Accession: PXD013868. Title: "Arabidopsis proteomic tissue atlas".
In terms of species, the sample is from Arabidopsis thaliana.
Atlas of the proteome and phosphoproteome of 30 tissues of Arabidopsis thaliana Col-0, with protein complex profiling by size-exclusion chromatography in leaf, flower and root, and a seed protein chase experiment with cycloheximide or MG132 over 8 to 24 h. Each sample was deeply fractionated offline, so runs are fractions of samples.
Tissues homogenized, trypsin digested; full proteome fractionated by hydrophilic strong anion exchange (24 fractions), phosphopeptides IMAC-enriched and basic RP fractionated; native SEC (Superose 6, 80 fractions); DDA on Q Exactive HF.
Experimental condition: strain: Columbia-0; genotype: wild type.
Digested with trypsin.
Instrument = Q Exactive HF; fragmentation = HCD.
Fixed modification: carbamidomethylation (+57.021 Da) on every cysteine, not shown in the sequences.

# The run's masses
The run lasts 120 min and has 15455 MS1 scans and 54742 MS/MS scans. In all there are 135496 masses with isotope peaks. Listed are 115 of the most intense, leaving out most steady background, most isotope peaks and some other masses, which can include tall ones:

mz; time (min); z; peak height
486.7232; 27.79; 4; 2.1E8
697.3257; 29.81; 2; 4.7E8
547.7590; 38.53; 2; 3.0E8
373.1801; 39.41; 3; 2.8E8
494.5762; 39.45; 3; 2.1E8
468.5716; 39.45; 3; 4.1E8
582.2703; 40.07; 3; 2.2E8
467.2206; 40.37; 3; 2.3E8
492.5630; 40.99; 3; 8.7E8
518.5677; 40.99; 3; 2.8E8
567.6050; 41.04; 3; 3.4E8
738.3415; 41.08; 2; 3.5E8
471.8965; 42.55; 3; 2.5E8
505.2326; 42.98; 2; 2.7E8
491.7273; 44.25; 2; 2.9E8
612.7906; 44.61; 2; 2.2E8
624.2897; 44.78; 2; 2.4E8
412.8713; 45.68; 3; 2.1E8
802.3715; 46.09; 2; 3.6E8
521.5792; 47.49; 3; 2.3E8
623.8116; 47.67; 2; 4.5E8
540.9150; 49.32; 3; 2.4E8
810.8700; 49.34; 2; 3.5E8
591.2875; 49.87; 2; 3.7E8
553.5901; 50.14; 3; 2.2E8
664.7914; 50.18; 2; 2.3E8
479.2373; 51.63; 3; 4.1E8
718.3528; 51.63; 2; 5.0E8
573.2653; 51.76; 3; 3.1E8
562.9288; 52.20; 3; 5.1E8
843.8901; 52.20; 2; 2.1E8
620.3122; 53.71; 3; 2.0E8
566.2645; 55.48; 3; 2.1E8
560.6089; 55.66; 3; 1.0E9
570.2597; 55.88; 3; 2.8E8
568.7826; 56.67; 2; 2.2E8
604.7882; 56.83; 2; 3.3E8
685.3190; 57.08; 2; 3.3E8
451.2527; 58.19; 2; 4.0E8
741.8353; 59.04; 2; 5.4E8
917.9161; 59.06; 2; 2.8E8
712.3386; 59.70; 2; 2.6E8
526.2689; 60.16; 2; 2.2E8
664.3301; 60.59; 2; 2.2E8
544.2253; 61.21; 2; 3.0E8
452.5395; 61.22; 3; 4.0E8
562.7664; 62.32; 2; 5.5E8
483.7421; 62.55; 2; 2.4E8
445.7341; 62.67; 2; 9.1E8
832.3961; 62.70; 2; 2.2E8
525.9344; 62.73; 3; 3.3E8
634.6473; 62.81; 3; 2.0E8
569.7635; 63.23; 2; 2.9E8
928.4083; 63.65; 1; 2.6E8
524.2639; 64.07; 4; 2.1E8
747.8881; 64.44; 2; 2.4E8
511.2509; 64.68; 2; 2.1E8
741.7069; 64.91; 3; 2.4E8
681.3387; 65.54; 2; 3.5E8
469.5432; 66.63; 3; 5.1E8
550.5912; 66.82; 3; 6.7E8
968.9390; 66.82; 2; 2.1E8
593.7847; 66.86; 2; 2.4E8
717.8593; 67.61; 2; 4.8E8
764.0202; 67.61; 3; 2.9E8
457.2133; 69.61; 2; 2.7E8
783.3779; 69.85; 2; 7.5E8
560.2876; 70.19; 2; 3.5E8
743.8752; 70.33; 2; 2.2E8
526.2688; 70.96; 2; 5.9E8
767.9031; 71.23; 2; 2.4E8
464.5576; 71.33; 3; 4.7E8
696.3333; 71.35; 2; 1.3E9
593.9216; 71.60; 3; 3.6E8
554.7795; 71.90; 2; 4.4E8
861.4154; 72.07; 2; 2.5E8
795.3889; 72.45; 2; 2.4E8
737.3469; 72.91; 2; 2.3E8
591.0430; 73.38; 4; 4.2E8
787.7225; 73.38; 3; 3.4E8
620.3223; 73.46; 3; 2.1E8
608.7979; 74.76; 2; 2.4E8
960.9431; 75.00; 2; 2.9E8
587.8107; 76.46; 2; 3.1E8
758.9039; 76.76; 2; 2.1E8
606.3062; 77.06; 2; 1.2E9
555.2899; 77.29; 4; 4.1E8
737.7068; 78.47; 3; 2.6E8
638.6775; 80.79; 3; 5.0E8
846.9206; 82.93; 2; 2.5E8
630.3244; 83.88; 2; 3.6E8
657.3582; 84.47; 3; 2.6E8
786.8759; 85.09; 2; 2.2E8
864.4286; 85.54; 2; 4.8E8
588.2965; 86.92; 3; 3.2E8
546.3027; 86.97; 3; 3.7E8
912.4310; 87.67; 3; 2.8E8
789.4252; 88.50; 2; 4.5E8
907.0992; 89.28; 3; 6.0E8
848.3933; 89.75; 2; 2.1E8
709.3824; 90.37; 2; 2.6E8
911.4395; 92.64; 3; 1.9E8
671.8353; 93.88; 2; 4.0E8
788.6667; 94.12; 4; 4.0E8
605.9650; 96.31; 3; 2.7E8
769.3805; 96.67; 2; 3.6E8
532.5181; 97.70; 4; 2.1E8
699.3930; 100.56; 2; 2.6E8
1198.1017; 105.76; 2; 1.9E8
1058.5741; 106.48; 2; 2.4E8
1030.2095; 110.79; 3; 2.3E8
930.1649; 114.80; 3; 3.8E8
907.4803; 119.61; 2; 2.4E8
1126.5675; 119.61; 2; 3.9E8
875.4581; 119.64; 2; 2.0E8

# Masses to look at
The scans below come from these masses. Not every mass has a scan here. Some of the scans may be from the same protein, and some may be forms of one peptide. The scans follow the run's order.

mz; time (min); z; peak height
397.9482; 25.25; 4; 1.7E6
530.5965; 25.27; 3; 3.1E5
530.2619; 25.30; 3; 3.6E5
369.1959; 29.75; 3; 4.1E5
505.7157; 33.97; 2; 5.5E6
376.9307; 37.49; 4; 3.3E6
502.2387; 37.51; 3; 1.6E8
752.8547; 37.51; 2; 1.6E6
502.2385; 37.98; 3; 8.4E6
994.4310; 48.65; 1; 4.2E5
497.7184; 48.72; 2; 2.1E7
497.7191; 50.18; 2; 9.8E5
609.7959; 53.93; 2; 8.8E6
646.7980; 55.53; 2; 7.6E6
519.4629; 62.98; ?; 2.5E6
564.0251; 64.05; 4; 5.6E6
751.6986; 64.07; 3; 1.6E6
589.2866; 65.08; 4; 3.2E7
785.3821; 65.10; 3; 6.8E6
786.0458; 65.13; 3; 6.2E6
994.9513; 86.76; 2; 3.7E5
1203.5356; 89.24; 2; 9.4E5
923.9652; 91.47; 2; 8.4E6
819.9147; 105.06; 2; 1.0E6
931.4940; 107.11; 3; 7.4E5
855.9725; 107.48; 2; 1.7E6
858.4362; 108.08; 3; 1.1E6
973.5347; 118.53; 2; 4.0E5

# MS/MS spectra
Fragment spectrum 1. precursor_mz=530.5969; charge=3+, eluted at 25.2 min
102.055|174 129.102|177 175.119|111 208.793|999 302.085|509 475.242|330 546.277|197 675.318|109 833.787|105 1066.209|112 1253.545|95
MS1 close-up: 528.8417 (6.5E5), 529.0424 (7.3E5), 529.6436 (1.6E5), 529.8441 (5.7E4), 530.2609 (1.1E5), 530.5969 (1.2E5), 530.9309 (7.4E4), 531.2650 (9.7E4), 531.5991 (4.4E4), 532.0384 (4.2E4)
Labelled peaks: 175.12 (y1), 475.24 (y3), 546.28 (y4), 675.32 (y5), 102.06 (imm(E))
Peptide: KRLEEEEEAYHR as its M+1 isotope
How sure: strong

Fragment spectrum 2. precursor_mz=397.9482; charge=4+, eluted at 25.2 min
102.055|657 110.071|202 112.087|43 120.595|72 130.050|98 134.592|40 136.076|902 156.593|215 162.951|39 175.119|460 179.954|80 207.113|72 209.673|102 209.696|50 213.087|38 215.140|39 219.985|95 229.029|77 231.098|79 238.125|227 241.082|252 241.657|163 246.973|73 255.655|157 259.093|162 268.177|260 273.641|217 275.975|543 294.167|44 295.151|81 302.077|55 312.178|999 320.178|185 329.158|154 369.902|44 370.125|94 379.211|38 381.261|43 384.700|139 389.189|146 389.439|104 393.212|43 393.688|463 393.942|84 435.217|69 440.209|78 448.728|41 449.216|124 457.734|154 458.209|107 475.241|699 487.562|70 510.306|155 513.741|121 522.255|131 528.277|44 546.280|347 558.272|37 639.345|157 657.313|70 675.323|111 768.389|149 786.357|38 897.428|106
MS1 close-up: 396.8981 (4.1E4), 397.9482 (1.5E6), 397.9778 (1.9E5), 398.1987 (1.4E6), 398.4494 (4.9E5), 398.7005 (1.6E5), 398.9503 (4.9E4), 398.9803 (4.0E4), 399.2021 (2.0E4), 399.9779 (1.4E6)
Labelled peaks: 175.12 (y1), 312.18 (y2), 156.59 (y2²⁺), 475.24 (y3), 238.13 (y3²⁺), 546.28 (y4), 273.64 (y4²⁺), 675.32 (y5), 487.56 (y11³⁺), 393.21 (b6²⁺), 457.73 (b7²⁺), 522.26 (b8²⁺), 294.17 (y2-H2O), 295.15 (y2-NH3), 657.31 (y5-H2O), 329.16 (y5-H2O²⁺), 786.36 (y6-H2O), 268.18 (b2-NH3), 134.59 (b2-NH3²⁺), 381.26 (b3-NH3), 510.31 (b4-NH3), 255.66 (b4-NH3²⁺), 639.35 (b5-NH3), 320.18 (b5-NH3²⁺), 768.39 (b6-NH3), 384.70 (b6-NH3²⁺), 897.43 (b7-NH3), 448.73 (b7-H2O²⁺), 449.22 (b7-NH3²⁺), 513.74 (b8-NH3²⁺), 393.69 (precursor-NH3⁴⁺), 231.10 (int(EE-CO)), 241.08 (int(EE-H2O)), 259.09 (int(EE)), 528.28 (int(RLEE)), 102.06 (imm(E)), 110.07 (imm(H)), 112.09 (imm(R-NH3)), 136.08 (imm(Y)), 393.94 (precursor-NH3⁴⁺ iso1)
Peptide: KRLEEEEEAYHR
How sure: very strong

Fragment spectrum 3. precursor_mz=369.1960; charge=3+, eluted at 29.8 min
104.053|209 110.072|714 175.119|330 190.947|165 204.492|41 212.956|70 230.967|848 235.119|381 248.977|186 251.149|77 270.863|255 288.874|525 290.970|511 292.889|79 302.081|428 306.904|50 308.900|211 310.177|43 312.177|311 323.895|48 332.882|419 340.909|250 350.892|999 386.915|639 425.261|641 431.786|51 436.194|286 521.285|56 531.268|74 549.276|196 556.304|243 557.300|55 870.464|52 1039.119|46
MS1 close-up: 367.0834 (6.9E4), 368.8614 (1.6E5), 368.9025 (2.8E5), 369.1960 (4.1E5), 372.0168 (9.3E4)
Labelled peaks: 175.12 (y1), 312.18 (y2), 425.26 (y3), 556.30 (y4), 870.46 (y7), 235.12 (b2), 436.19 (b4), 549.28 (b5), 531.27 (b5-H2O), 521.29 (a5), 104.05 (imm(M)), 110.07 (imm(H))
Peptide: HPSNLMLHR as its M+1 isotope
How sure: very strong

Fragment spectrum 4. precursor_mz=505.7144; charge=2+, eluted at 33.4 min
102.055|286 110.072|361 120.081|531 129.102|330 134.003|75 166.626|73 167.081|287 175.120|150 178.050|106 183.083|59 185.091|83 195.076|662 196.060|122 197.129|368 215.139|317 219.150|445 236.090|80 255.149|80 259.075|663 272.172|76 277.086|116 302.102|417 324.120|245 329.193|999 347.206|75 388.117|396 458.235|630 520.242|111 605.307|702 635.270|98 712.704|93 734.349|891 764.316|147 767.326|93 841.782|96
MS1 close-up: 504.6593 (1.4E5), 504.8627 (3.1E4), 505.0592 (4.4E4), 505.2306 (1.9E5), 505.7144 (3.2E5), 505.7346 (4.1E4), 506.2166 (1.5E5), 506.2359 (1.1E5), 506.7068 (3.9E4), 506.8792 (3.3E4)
Labelled peaks: 175.12 (y1), 272.17 (y2), 329.19 (y3), 458.24 (y4), 605.31 (y5), 734.35 (y6), 277.09 (b2), 255.15 (y2-NH3), 259.08 (b2-H2O), 388.12 (b3-H2O), 102.06 (a1), 120.08 (imm(F))
Peptide: EM(+15.99)EFEGPR
How sure: very strong

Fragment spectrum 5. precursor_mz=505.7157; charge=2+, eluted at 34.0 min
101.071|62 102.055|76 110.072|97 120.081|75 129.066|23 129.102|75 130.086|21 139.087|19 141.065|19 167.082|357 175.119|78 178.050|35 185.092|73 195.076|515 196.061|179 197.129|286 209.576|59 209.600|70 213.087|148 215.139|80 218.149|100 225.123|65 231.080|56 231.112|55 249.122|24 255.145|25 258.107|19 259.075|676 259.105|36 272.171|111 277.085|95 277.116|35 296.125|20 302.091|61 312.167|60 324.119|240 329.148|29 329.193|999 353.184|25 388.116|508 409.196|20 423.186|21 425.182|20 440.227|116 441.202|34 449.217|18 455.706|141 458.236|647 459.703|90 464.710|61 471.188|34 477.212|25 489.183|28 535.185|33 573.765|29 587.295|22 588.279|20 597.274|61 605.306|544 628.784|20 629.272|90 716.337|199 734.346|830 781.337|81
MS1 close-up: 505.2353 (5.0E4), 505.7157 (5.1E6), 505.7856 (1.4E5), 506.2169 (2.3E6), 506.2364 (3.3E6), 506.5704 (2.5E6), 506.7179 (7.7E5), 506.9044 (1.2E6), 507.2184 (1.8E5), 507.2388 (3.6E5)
Same precursor as scan 4. Shared peaks include scan 4's b2, y1, y2, y3, y4, y5 and y6.
Labelled peaks: 175.12 (y1), 272.17 (y2), 329.19 (y3), 458.24 (y4), 605.31 (y5), 734.35 (y6), 277.09 (b2), 255.15 (y2-NH3), 312.17 (y3-NH3), 440.23 (y4-H2O), 587.30 (y5-H2O), 588.28 (y5-NH3), 716.34 (y6-H2O), 213.09 (b2-CH4SO), 259.08 (b2-H2O), 388.12 (b3-H2O), 535.19 (b4-H2O), 102.06 (a1), 249.12 (int(EF-CO)), 277.12 (int(EF)), 120.08 (imm(F))
Peptide: EM(+15.99)EFEGPR
How sure: very strong

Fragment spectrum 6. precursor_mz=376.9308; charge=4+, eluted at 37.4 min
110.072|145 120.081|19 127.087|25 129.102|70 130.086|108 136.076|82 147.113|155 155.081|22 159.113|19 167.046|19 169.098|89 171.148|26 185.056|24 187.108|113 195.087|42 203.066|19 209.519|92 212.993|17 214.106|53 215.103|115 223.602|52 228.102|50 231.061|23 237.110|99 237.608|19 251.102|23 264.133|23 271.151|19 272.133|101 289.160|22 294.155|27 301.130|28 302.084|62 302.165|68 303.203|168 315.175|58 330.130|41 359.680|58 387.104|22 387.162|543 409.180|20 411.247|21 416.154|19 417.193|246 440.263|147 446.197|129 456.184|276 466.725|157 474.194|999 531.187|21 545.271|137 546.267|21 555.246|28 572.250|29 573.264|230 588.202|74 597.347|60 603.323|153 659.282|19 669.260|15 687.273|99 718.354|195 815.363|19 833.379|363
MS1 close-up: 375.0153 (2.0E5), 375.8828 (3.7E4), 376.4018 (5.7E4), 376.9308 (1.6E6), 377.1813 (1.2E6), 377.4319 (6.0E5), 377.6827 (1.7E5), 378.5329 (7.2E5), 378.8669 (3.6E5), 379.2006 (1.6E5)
Labelled peaks: 147.11 (y1), 303.20 (y3), 440.26 (y4), 603.32 (y5), 302.17 (y5²⁺), 718.35 (y6), 359.68 (y6²⁺), 833.38 (y7), 417.19 (y7²⁺), 466.73 (y8²⁺), 272.13 (b2), 387.16 (b3), 474.19 (b4), 573.26 (b5), 129.10 (y1-H2O), 130.09 (y1-NH3), 815.36 (y7-H2O), 456.18 (b4-H2O), 555.25 (b5-H2O), 446.20 (a4), 545.27 (a5), 159.11 (int(SV-CO)), 169.10 (int(SV-H2O)), 185.06 (int(DS-H2O)), 187.11 (int(SV)), 195.09 (int(HG)), 203.07 (int(DS)), 215.10 (int(VD)), 231.06 (int(DD)), 294.16 (int(HGV)), 301.13 (int(YH)), 330.13 (int(VDD)), 416.15 (int(DYH)), 531.19 (int(DDYH)), 110.07 (imm(H)), 136.08 (imm(Y))
Peptide: RDDSVVDDYHGVK
How sure: very strong

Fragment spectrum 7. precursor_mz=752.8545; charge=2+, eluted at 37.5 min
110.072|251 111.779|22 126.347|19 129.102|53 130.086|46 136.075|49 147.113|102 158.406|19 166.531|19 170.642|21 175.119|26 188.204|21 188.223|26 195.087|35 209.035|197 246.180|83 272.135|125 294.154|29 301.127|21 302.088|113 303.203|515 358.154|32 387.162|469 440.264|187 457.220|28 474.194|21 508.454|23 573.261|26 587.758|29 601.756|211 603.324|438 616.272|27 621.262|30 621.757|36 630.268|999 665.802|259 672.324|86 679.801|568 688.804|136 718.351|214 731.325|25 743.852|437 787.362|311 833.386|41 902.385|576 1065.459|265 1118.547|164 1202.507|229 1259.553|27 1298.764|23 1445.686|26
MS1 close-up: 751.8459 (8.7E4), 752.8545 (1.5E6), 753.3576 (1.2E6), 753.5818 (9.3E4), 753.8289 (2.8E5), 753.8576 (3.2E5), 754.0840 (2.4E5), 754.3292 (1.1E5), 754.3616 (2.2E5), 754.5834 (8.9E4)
Same neutral mass as scan 6, at another charge and at about the same time. The peaks in common include scan 6's b4, b5, y1, y3, y4, y5, y6 and y7.
Labelled peaks: 147.11 (y1), 246.18 (y2), 303.20 (y3), 440.26 (y4), 603.32 (y5), 718.35 (y6), 833.39 (y7), 1118.55 (y10), 272.14 (b2), 387.16 (b3), 474.19 (b4), 573.26 (b5), 672.32 (b6), 787.36 (b7), 902.39 (b8), 1202.51 (b10), 601.76 (b10²⁺), 630.27 (b11²⁺), 679.80 (b12²⁺), 129.10 (y1-H2O), 130.09 (y1-NH3), 665.80 (y12-H2O²⁺), 621.26 (b11-H2O²⁺), 621.76 (b11-NH3²⁺), 743.85 (precursor-H2O²⁺), 195.09 (int(HG)), 294.15 (int(HGV)), 301.13 (int(YH)), 358.15 (int(YHG)), 457.22 (int(YHGV)), 110.07 (imm(H)), 136.08 (imm(Y))
Peptide: RDDSVVDDYHGVK
How sure: very strong

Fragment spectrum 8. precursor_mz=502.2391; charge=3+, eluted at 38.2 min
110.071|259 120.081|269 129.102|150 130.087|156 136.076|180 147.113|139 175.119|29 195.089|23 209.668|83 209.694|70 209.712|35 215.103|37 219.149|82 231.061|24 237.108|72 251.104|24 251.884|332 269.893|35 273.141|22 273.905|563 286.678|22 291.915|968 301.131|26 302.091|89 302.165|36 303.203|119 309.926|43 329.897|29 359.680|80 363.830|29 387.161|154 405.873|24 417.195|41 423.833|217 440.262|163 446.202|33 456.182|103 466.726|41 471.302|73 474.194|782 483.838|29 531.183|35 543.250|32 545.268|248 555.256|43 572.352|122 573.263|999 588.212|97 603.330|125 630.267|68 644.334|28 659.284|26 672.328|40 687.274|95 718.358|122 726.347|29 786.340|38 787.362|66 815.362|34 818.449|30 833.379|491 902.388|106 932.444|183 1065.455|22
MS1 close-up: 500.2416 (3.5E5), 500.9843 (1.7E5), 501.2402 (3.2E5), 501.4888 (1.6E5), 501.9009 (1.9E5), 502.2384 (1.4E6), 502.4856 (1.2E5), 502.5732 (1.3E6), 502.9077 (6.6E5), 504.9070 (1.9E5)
The same neutral mass as scan 7, in a different charge state. Shared peaks include that scan's b8, b11²⁺, y1, y3, y4, y5, y6 and y7.
Labelled peaks: 147.11 (y1), 303.20 (y3), 440.26 (y4), 603.33 (y5), 302.17 (y5²⁺), 718.36 (y6), 359.68 (y6²⁺), 833.38 (y7), 417.20 (y7²⁺), 932.44 (y8), 466.73 (y8²⁺), 387.16 (b3), 474.19 (b4), 573.26 (b5), 672.33 (b6), 787.36 (b7), 902.39 (b8), 1065.46 (b9), 630.27 (b11²⁺), 129.10 (y1-H2O), 130.09 (y1-NH3), 815.36 (y7-H2O), 456.18 (b4-H2O), 555.26 (b5-H2O), 446.20 (a4), 545.27 (a5), 644.33 (a6), 195.09 (int(HG)), 215.10 (int(VD)), 231.06 (int(DD)), 301.13 (int(YH)), 531.18 (int(DDYH)), 110.07 (imm(H)), 136.08 (imm(Y))
Peptide: RDDSVVDDYHGVK
How sure: very strong

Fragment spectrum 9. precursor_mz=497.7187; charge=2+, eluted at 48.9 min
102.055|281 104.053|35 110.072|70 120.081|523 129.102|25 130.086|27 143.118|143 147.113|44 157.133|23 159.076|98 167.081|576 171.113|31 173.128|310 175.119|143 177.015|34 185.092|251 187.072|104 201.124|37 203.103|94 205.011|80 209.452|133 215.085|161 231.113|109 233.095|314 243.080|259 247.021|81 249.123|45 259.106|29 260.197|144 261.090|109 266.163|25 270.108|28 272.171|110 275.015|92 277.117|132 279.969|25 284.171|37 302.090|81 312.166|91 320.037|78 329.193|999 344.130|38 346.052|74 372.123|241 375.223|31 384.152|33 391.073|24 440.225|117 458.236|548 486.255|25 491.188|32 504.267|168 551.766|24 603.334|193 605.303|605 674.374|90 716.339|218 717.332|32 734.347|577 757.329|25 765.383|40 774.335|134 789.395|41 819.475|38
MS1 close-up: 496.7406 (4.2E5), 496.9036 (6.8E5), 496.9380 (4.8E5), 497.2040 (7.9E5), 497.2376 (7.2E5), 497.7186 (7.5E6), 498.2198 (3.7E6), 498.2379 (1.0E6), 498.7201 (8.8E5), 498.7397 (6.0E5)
Compared with scan 4, this peptide measures about 15.99 Da lighter. Recurring here: scan 4's y1, y2, y3, y4, y5 and y6. Moved by the same mass: scan 4's b2 to 261.09.
Labelled peaks: 175.12 (y1), 272.17 (y2), 329.19 (y3), 458.24 (y4), 605.30 (y5), 734.35 (y6), 261.09 (b2), 312.17 (y3-NH3), 440.23 (y4-H2O), 716.34 (y6-H2O), 243.08 (b2-H2O), 372.12 (b3-H2O), 102.06 (a1), 233.10 (a2), 159.08 (int(EG-CO)), 187.07 (int(EG)), 249.12 (int(EF-CO)), 259.11 (int(EF-H2O)), 277.12 (int(EF)), 104.05 (imm(M)), 120.08 (imm(F))
Peptide: EMEFEGPR
How sure: very strong

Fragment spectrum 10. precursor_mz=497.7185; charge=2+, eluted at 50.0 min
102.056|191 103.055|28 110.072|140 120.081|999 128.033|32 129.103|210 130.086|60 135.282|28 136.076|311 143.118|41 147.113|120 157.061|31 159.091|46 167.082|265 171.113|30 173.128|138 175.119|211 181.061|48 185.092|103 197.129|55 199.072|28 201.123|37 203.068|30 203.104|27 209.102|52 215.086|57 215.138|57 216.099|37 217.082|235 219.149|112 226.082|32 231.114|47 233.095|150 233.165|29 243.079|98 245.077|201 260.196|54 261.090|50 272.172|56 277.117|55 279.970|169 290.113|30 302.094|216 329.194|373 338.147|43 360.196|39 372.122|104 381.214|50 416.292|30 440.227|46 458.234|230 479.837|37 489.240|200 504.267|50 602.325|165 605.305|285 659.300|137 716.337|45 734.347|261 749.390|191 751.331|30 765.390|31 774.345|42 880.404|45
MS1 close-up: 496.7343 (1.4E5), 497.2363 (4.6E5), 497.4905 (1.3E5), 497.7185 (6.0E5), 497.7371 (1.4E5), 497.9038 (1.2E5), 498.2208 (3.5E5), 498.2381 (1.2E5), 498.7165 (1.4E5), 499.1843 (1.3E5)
Same precursor as scan 9. Recurring here: scan 9's b2, y1, y2, y3, y4, y5 and y6.
Labelled peaks: 175.12 (y1), 272.17 (y2), 329.19 (y3), 458.23 (y4), 605.31 (y5), 734.35 (y6), 261.09 (b2), 440.23 (y4-H2O), 716.34 (y6-H2O), 243.08 (b2-H2O), 372.12 (b3-H2O), 102.06 (a1), 233.10 (a2), 277.12 (int(EF)), 120.08 (imm(F))
Peptide: EMEFEGPR
How sure: very strong
Probable co-eluting peptide: DEFLENAR (2+), giving 245.08 (b2), 360.20 (y3), 489.24 (y4), 602.33 (y5), 749.39 (y6)

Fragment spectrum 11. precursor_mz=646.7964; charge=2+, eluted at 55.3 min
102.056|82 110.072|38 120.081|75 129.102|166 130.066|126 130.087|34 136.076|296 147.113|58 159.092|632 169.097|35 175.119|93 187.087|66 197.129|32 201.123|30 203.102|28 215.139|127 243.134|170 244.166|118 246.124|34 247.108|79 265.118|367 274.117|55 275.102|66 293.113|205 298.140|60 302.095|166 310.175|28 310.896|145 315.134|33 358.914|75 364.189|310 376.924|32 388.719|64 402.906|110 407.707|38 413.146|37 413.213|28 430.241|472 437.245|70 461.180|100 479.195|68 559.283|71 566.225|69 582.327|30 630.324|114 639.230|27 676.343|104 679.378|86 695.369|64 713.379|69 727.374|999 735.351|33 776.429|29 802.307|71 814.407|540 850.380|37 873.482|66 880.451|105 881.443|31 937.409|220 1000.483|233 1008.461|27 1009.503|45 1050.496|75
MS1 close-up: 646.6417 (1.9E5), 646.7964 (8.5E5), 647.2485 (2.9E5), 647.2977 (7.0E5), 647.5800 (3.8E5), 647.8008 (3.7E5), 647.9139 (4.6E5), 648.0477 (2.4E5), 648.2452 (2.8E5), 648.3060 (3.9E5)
Labelled peaks: 175.12 (y1), 430.24 (y4), 559.28 (y5), 630.32 (y6), 727.37 (y7), 364.19 (y7²⁺), 814.41 (y8), 407.71 (y8²⁺), 1000.48 (y9), 293.11 (b2), 479.20 (b3), 566.23 (b4), 413.21 (y4-NH3), 275.10 (b2-H2O), 461.18 (b3-H2O), 102.06 (a1), 265.12 (a2), 169.10 (int(PA)), 246.12 (int(WS-CO)), 274.12 (int(WS)), 298.14 (int(PAE)), 136.08 (imm(Y)), 159.09 (imm(W))
Peptide: EYWSPAEPSAR
How sure: very strong

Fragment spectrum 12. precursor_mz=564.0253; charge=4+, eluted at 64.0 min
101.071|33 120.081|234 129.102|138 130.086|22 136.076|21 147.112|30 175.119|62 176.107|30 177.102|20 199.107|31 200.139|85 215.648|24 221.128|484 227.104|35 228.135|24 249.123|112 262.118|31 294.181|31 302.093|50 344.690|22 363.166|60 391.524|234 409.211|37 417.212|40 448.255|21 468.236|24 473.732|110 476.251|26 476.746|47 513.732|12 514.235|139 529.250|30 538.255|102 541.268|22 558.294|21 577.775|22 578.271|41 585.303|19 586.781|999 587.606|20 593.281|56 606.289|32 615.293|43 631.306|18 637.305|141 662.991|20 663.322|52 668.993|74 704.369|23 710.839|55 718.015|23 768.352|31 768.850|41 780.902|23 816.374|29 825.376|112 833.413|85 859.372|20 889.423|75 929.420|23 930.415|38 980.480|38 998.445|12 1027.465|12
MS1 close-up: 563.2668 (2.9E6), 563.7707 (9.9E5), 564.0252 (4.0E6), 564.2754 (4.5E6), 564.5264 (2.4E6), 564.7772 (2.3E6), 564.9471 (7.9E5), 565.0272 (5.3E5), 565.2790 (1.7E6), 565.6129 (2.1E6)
Labelled peaks: 175.12 (y1), 215.65 (y3²⁺), 344.69 (y5²⁺), 409.21 (y6²⁺), 473.73 (y7²⁺), 538.26 (y8²⁺), 586.78 (y9²⁺), 391.52 (y9³⁺), 637.31 (y10²⁺), 710.84 (y11²⁺), 768.35 (y12²⁺), 825.38 (y13²⁺), 889.42 (y14²⁺), 593.28 (y14³⁺), 668.99 (y16³⁺), 718.02 (y17³⁺), 249.12 (b2), 363.17 (b3), 476.25 (b4), 833.41 (b7), 417.21 (b7²⁺), 980.48 (b8), 541.27 (b9²⁺), 529.25 (y8-H2O²⁺), 577.78 (y9-H2O²⁺), 578.27 (y9-NH3²⁺), 221.13 (a2), 448.26 (a4), 199.11 (int(TP)), 200.14 (int(NI-CO)), 227.10 (int(PE)), 228.14 (int(NI)), 262.12 (int(FN)), 120.08 (imm(F)), 768.85 (y12²⁺ iso1)
Peptide: TFNIKNDFTPEEEEEVRR
How sure: very strong

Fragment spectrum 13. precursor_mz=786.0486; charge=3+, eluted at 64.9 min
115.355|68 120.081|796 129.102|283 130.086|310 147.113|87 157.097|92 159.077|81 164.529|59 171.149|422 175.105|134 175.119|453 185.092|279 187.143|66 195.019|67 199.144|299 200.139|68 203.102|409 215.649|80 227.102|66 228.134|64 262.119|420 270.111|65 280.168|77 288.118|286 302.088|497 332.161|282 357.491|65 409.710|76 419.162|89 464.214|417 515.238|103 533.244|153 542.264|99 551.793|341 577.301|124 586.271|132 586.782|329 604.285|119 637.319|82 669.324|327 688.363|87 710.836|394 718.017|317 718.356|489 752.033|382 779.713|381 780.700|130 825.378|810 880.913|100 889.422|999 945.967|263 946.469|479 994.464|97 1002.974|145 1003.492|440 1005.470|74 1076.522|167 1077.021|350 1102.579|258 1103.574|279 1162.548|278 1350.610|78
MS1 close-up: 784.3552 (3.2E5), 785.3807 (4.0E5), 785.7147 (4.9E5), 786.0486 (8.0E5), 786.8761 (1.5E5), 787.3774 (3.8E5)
Labelled peaks: 175.12 (y1), 215.65 (y3²⁺), 280.17 (y4²⁺), 688.36 (y5), 946.47 (y7), 586.78 (y9²⁺), 710.84 (y11²⁺), 825.38 (y13²⁺), 889.42 (y14²⁺), 945.97 (y15²⁺), 1002.97 (y16²⁺), 1076.52 (y17²⁺), 718.02 (y17³⁺), 203.10 (b2), 464.21 (b4), 577.30 (b5), 880.91 (y14-NH3²⁺), 994.46 (y16-NH3²⁺), 185.09 (b2-H2O), 332.16 (b3-H2O), 175.11 (a2), 779.71 (precursor-NH3³⁺), 200.14 (int(NI-CO)), 227.10 (int(PE)), 228.13 (int(NI)), 262.12 (int(FN)), 120.08 (imm(F)), 718.36 (y17³⁺ iso1), 1077.02 (y17²⁺ iso1)
Peptide: TTFNIKNDFTPEEEEEVRR as its M+2 isotope
How sure: very strong

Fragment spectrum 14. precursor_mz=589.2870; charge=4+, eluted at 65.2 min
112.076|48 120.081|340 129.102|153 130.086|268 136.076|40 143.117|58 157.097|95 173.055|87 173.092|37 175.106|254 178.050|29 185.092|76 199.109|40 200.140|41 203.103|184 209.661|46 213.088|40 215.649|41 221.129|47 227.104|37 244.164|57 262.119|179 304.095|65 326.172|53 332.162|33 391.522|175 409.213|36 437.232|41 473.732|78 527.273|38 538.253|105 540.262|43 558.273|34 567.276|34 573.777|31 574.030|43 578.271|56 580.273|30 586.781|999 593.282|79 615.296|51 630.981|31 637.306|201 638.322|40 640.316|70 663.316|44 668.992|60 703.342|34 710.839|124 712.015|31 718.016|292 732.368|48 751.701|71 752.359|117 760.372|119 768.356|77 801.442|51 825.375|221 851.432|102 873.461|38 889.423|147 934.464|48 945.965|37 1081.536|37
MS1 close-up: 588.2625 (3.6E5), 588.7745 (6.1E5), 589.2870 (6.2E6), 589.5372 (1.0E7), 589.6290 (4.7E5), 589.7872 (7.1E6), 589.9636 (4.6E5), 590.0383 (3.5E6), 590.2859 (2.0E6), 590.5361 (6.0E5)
Against scan 12, the neutral mass is about 101.05 Da heavier. The peaks in common include that scan's y10²⁺, y11²⁺, y12²⁺, y13²⁺, y14²⁺, y14³⁺, y16³⁺ and y17³⁺. Moved by the same mass: that scan's b7 to 934.46 (b8 here), b8 to 1081.54 (b9 here).
Labelled peaks: 215.65 (y3²⁺), 409.21 (y6²⁺), 473.73 (y7²⁺), 538.25 (y8²⁺), 586.78 (y9²⁺), 391.52 (y9³⁺), 637.31 (y10²⁺), 710.84 (y11²⁺), 768.36 (y12²⁺), 825.38 (y13²⁺), 889.42 (y14²⁺), 593.28 (y14³⁺), 945.97 (y15²⁺), 630.98 (y15³⁺), 668.99 (y16³⁺), 718.02 (y17³⁺), 751.70 (y18³⁺), 203.10 (b2), 934.46 (b8), 1081.54 (b9), 640.32 (b11²⁺), 578.27 (y9-NH3²⁺), 185.09 (b2-H2O), 332.16 (b3-H2O), 175.11 (a2), 199.11 (int(TP)), 227.10 (int(PE)), 262.12 (int(FN)), 120.08 (imm(F))
Peptide: TTFNIKNDFTPEEEEEVRR
How sure: very strong

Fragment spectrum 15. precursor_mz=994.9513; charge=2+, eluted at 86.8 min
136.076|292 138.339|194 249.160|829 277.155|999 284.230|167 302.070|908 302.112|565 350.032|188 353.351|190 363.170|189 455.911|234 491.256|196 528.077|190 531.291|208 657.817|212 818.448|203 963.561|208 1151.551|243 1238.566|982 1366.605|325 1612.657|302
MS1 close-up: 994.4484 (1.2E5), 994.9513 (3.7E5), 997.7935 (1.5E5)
Labelled peaks: 531.29 (y4), 818.45 (y7), 1151.55 (y10), 1238.57 (y11), 277.16 (b2), 491.26 (b4), 249.16 (a2), 136.08 (imm(Y))
Peptide: YIVDMQ(+0.98)SMDSTVSEINR
How sure: weak
Other candidates: YIVDMQSMDSTVSEINR as its M+1 isotope - very weak

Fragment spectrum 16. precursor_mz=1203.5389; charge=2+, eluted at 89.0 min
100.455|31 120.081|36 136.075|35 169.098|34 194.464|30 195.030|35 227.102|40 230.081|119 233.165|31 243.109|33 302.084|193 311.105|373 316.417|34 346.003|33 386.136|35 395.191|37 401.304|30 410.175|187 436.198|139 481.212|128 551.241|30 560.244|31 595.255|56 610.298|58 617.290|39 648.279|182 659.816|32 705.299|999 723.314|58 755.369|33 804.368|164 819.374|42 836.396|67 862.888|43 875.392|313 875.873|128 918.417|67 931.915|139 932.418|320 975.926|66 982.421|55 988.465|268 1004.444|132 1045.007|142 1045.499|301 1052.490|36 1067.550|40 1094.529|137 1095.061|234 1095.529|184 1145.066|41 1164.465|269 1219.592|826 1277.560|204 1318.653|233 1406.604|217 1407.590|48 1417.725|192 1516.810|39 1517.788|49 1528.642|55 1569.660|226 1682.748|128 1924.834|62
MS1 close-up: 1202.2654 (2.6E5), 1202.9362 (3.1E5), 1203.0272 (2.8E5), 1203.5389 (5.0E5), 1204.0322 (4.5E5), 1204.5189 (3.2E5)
Labelled peaks: 436.20 (y3), 648.28 (y5), 705.30 (y6), 804.37 (y7), 1004.44 (y9), 1164.47 (y10), 1277.56 (y11), 1406.60 (y12), 1569.66 (y13), 1682.75 (y14), 1924.83 (y16), 311.11 (b2), 410.18 (b3), 481.21 (b4), 595.26 (b5), 723.31 (b6), 836.40 (b7), 819.37 (b7-NH3), 243.11 (int(NQ)), 136.08 (imm(Y))
Peptide: YM(+15.99)VANQLYELCEAVGPDCTR as its M+1 isotope
How sure: very strong

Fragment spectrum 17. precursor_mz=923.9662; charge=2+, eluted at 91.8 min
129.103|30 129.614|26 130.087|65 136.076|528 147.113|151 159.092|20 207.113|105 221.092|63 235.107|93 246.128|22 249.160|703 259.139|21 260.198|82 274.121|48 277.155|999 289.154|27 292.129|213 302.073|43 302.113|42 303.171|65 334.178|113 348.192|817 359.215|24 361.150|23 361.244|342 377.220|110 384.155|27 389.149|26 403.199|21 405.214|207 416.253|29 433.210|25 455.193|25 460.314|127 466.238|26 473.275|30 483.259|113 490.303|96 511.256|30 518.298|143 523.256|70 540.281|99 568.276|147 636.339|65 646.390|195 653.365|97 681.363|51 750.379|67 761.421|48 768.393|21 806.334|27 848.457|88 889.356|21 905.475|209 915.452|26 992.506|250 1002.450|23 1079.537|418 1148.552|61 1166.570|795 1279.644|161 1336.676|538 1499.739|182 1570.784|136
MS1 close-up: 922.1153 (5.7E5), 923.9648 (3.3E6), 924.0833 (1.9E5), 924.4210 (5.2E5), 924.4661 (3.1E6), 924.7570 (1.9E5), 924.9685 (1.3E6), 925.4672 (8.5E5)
Labelled peaks: 147.11 (y1), 260.20 (y2), 361.24 (y3), 460.31 (y4), 646.39 (y5), 761.42 (y6), 848.46 (y7), 905.48 (y8), 992.51 (y9), 1079.54 (y10), 1166.57 (y11), 1279.64 (y12), 1336.68 (y13), 1499.74 (y14), 750.38 (y14²⁺), 1570.78 (y15), 277.16 (b2), 348.19 (b3), 511.26 (b4), 568.28 (b5), 681.36 (b6), 768.39 (b7), 129.10 (y1-H2O), 130.09 (y1-NH3), 1148.55 (y11-H2O), 249.16 (a2), 483.26 (a4), 540.28 (a5), 653.37 (a6), 915.45 (precursor-NH3²⁺), 207.11 (int(AY-CO)), 221.09 (int(YG)), 235.11 (int(AY)), 274.12 (int(DW-CO)), 292.13 (int(AYG)), 302.11 (int(DW)), 334.18 (int(YGL)), 405.21 (int(LAYG)), 136.08 (imm(Y)), 159.09 (imm(W))
Peptide: YLAYGLSSSGSDWVTIK
How sure: very strong

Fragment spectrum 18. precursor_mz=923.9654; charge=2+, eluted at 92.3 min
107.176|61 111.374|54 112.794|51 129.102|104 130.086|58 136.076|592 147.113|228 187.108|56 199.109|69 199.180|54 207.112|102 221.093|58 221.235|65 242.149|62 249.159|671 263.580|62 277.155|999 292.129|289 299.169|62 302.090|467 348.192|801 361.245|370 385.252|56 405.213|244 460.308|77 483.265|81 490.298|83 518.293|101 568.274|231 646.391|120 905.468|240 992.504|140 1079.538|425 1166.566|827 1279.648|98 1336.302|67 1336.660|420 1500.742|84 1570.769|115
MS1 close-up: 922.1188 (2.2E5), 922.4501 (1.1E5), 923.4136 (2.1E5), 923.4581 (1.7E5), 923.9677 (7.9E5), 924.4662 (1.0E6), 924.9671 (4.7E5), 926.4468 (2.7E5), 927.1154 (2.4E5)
Same precursor as scan 17. Shared peaks include that scan's y5, y8, y9, y10, y11, y12, y13 and y15.
Labelled peaks: 147.11 (y1), 361.25 (y3), 460.31 (y4), 646.39 (y5), 905.47 (y8), 992.50 (y9), 1079.54 (y10), 1166.57 (y11), 1279.65 (y12), 1336.66 (y13), 1570.77 (y15), 277.16 (b2), 348.19 (b3), 568.27 (b5), 129.10 (y1-H2O), 130.09 (y1-NH3), 249.16 (a2), 221.09 (int(YG)), 292.13 (int(AYG)), 405.21 (int(LAYG)), 136.08 (imm(Y))
Peptide: YLAYGLSSSGSDWVTIK
How sure: very strong

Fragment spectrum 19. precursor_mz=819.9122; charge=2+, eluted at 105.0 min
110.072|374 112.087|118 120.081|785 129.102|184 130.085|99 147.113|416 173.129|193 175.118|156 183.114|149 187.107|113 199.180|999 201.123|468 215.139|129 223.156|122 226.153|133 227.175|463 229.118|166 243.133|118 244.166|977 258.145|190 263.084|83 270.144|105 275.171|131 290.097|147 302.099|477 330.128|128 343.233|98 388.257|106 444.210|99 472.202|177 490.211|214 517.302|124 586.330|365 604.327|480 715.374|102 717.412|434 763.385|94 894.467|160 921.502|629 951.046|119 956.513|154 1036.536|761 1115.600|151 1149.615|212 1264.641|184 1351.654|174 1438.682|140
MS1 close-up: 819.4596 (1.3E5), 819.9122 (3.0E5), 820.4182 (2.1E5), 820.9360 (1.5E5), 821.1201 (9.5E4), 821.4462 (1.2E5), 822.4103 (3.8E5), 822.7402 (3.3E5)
Labelled peaks: 147.11 (y1), 275.17 (y2), 388.26 (y3), 517.30 (y4), 604.33 (y5), 717.41 (y6), 921.50 (y8), 1036.54 (y9), 1149.62 (y10), 1264.64 (y11), 1351.65 (y12), 1438.68 (y13), 763.39 (y14²⁺), 201.12 (b2), 490.21 (b5), 129.10 (y1-H2O), 130.09 (y1-NH3), 258.15 (y2-NH3), 586.33 (y5-H2O), 183.11 (b2-H2O), 270.14 (b3-H2O), 472.20 (b5-H2O), 173.13 (a2), 215.14 (int(EL-CO)), 229.12 (int(DL)), 243.13 (int(EL)), 290.10 (int(SSD)), 120.08 (imm(F))
Peptide: ISSSDLDGFLSELQK
How sure: very strong

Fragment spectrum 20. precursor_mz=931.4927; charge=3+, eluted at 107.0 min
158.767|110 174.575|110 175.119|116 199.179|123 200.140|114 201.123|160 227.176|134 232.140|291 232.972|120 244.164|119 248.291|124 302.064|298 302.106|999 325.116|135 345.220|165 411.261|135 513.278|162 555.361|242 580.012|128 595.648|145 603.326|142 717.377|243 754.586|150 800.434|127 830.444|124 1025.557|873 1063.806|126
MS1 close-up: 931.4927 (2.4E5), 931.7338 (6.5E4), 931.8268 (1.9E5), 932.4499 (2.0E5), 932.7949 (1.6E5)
Labelled peaks: 175.12 (y1), 232.14 (y2), 345.22 (y3), 555.36 (y5), 800.43 (y7), 1025.56 (y9), 513.28 (y9²⁺), 227.18 (b2), 199.18 (a2)
Peptide: LLATLQHVLCTSLDNSPQMNPIIGR as its M+1 isotope
How sure: strong

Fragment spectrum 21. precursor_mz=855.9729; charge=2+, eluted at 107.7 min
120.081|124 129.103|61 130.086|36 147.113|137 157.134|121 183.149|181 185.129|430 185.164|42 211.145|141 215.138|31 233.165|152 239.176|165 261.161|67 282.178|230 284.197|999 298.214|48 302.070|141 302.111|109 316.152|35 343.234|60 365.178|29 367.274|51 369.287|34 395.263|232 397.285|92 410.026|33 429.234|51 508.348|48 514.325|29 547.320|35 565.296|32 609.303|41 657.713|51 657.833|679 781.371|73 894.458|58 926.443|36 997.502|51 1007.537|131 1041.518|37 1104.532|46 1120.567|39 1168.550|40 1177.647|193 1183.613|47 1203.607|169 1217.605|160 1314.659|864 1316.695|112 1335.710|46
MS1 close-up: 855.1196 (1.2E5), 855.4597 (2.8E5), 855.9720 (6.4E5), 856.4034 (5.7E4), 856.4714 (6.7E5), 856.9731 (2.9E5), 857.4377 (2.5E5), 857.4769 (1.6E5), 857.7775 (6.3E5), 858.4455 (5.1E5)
Labelled peaks: 147.11 (y1), 547.32 (y4), 1217.61 (y10), 609.30 (y10²⁺), 1314.66 (y11), 657.83 (y11²⁺), 185.13 (b2), 284.20 (b3), 397.29 (b4), 129.10 (y1-H2O), 130.09 (y1-NH3), 157.13 (a2), 369.29 (a4), 183.15 (int(LP-CO)), 211.15 (int(LP))
Peptide: ALVLPPTEDVETWLK
How sure: very strong

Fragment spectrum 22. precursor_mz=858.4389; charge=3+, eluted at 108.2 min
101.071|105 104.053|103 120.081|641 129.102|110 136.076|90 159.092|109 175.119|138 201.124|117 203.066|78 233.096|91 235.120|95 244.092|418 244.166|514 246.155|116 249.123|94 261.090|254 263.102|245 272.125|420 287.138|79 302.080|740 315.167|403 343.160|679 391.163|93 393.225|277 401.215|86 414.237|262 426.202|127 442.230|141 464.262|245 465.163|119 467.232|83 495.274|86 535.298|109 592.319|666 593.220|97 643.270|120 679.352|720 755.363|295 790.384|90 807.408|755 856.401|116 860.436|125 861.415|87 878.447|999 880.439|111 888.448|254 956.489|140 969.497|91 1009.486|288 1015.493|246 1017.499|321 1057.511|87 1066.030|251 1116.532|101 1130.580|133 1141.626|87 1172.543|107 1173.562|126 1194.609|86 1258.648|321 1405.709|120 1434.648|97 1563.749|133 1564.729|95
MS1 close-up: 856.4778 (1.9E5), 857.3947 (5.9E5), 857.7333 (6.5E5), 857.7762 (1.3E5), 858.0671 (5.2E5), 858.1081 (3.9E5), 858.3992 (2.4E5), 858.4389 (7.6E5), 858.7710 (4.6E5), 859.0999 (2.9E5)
Labelled peaks: no ion series assigned
Peptide: unknown
A peptide near this m/z would explain some peaks: MEPHFLTVSDFDQM(+15.99)AQSGAAFAR (3+), giving 175.12 (y1), 246.16 (y2), 261.09 (b2), 393.23 (y3), 464.26 (y4), 535.30 (y5), 592.32 (y6), 679.35 (y7), 807.41 (y8), 856.40 (b7), 878.45 (y9)

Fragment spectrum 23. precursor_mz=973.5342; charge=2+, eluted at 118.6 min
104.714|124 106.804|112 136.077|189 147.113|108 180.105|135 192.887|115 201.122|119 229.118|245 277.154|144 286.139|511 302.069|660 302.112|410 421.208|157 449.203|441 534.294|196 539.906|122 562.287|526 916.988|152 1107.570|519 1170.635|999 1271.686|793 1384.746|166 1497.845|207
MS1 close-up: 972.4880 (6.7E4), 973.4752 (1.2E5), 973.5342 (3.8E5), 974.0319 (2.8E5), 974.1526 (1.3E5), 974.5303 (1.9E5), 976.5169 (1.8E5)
Labelled peaks: 147.11 (y1), 1170.64 (y11), 1271.69 (y12), 1497.85 (y14), 229.12 (b2), 286.14 (b3), 449.20 (b4), 562.29 (b5), 201.12 (a2), 421.21 (a4), 534.29 (a5), 277.15 (int(YL)), 136.08 (imm(Y))
Peptide: DLGYLITPTILENIGEGK
How sure: strong

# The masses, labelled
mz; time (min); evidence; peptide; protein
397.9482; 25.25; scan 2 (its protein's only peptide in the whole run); KRLEEEEEAYHR; BZIP protein, putative; 48652-45869 (Q9C824) (rests on one peptide)
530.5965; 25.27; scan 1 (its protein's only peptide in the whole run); KRLEEEEEAYHR as its M+1 isotope; BZIP protein, putative; 48652-45869 (Q9C824) (rests on one peptide)
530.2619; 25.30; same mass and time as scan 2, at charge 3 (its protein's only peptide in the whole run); KRLEEEEEAYHR; BZIP protein, putative; 48652-45869 (Q9C824) (rests on one peptide)
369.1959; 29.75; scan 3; HPSNLMLHR as its M+1 isotope; TOR
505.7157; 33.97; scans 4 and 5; EM(+15.99)EFEGPR; TOR
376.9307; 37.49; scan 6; RDDSVVDDYHGVK; Prolyl endopeptidase (F4I2A0)
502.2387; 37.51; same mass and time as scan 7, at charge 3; RDDSVVDDYHGVK; Prolyl endopeptidase (F4I2A0)
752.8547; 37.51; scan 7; RDDSVVDDYHGVK; Prolyl endopeptidase (F4I2A0)
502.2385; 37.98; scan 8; RDDSVVDDYHGVK; Prolyl endopeptidase (F4I2A0)
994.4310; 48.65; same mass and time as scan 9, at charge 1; EMEFEGPR; TOR
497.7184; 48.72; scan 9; EMEFEGPR; TOR
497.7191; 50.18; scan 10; EMEFEGPR; TOR
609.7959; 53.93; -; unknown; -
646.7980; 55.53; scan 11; EYWSPAEPSAR; TOR
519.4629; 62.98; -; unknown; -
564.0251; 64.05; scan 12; TFNIKNDFTPEEEEEVRR; SKP1A (or a close relative)
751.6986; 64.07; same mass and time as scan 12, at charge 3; TFNIKNDFTPEEEEEVRR; SKP1A (or a close relative)
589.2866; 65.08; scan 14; TTFNIKNDFTPEEEEEVRR; SKP1A
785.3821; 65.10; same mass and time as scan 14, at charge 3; TTFNIKNDFTPEEEEEVRR; SKP1A
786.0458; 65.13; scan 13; TTFNIKNDFTPEEEEEVRR as its M+2 isotope; SKP1A
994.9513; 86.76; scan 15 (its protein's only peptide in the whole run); YIVDMQ(+0.98)SMDSTVSEINR (uncertain); BZIP protein, putative; 48652-45869 (Q9C824) (rests on one peptide)
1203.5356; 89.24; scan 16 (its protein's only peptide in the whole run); YM(+15.99)VANQLYELCEAVGPDCTR as its M+1 isotope; PP2AA1 (rests on one peptide)
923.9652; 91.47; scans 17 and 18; YLAYGLSSSGSDWVTIK; Prolyl endopeptidase (F4I2A0)
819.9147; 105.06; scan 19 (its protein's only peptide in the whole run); ISSSDLDGFLSELQK; 3-methyl-2-oxobutanoate hydroxymethyltransferase (A0A178VE54) (rests on one peptide)
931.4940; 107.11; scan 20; LLATLQHVLCTSLDNSPQMNPIIGR as its M+1 isotope; Prolyl endopeptidase (F4I2A0)
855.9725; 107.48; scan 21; ALVLPPTEDVETWLK; TOR
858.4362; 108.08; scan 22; unknown; -
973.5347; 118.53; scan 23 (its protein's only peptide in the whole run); DLGYLITPTILENIGEGK; NRPD7 (rests on one peptide)

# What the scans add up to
- Scans 1, 2 and 15: 2 peptides of BZIP protein, putative; 48652-45869 (At1g52320, Q9C824). These scans cover residues 493-509 and 727-738 of its 798 residues.
- Scans 3, 4, 5, 9, 10, 11 and 21: 4 peptides of Serine/threonine-protein kinase TOR (TOR, Q9FR53). These scans cover residues 1328-1335, 1435-1445, 1601-1615 and 2249-2257 of its 2481 residues.
- Scans 6, 7, 8, 17, 18 and 20: 3 peptides of Prolyl endopeptidase (At1g76140, F4I2A0). These scans cover residues 82-94, 209-225 and 734-758 of its 795 residues.
- Scans 12, 13 and 14: 2 peptides of SKP1-like protein 1A (SKP1A, Q39255). These scans cover residues 135-153 of its 160 residues. 1 of the peptides could also come from a close relative.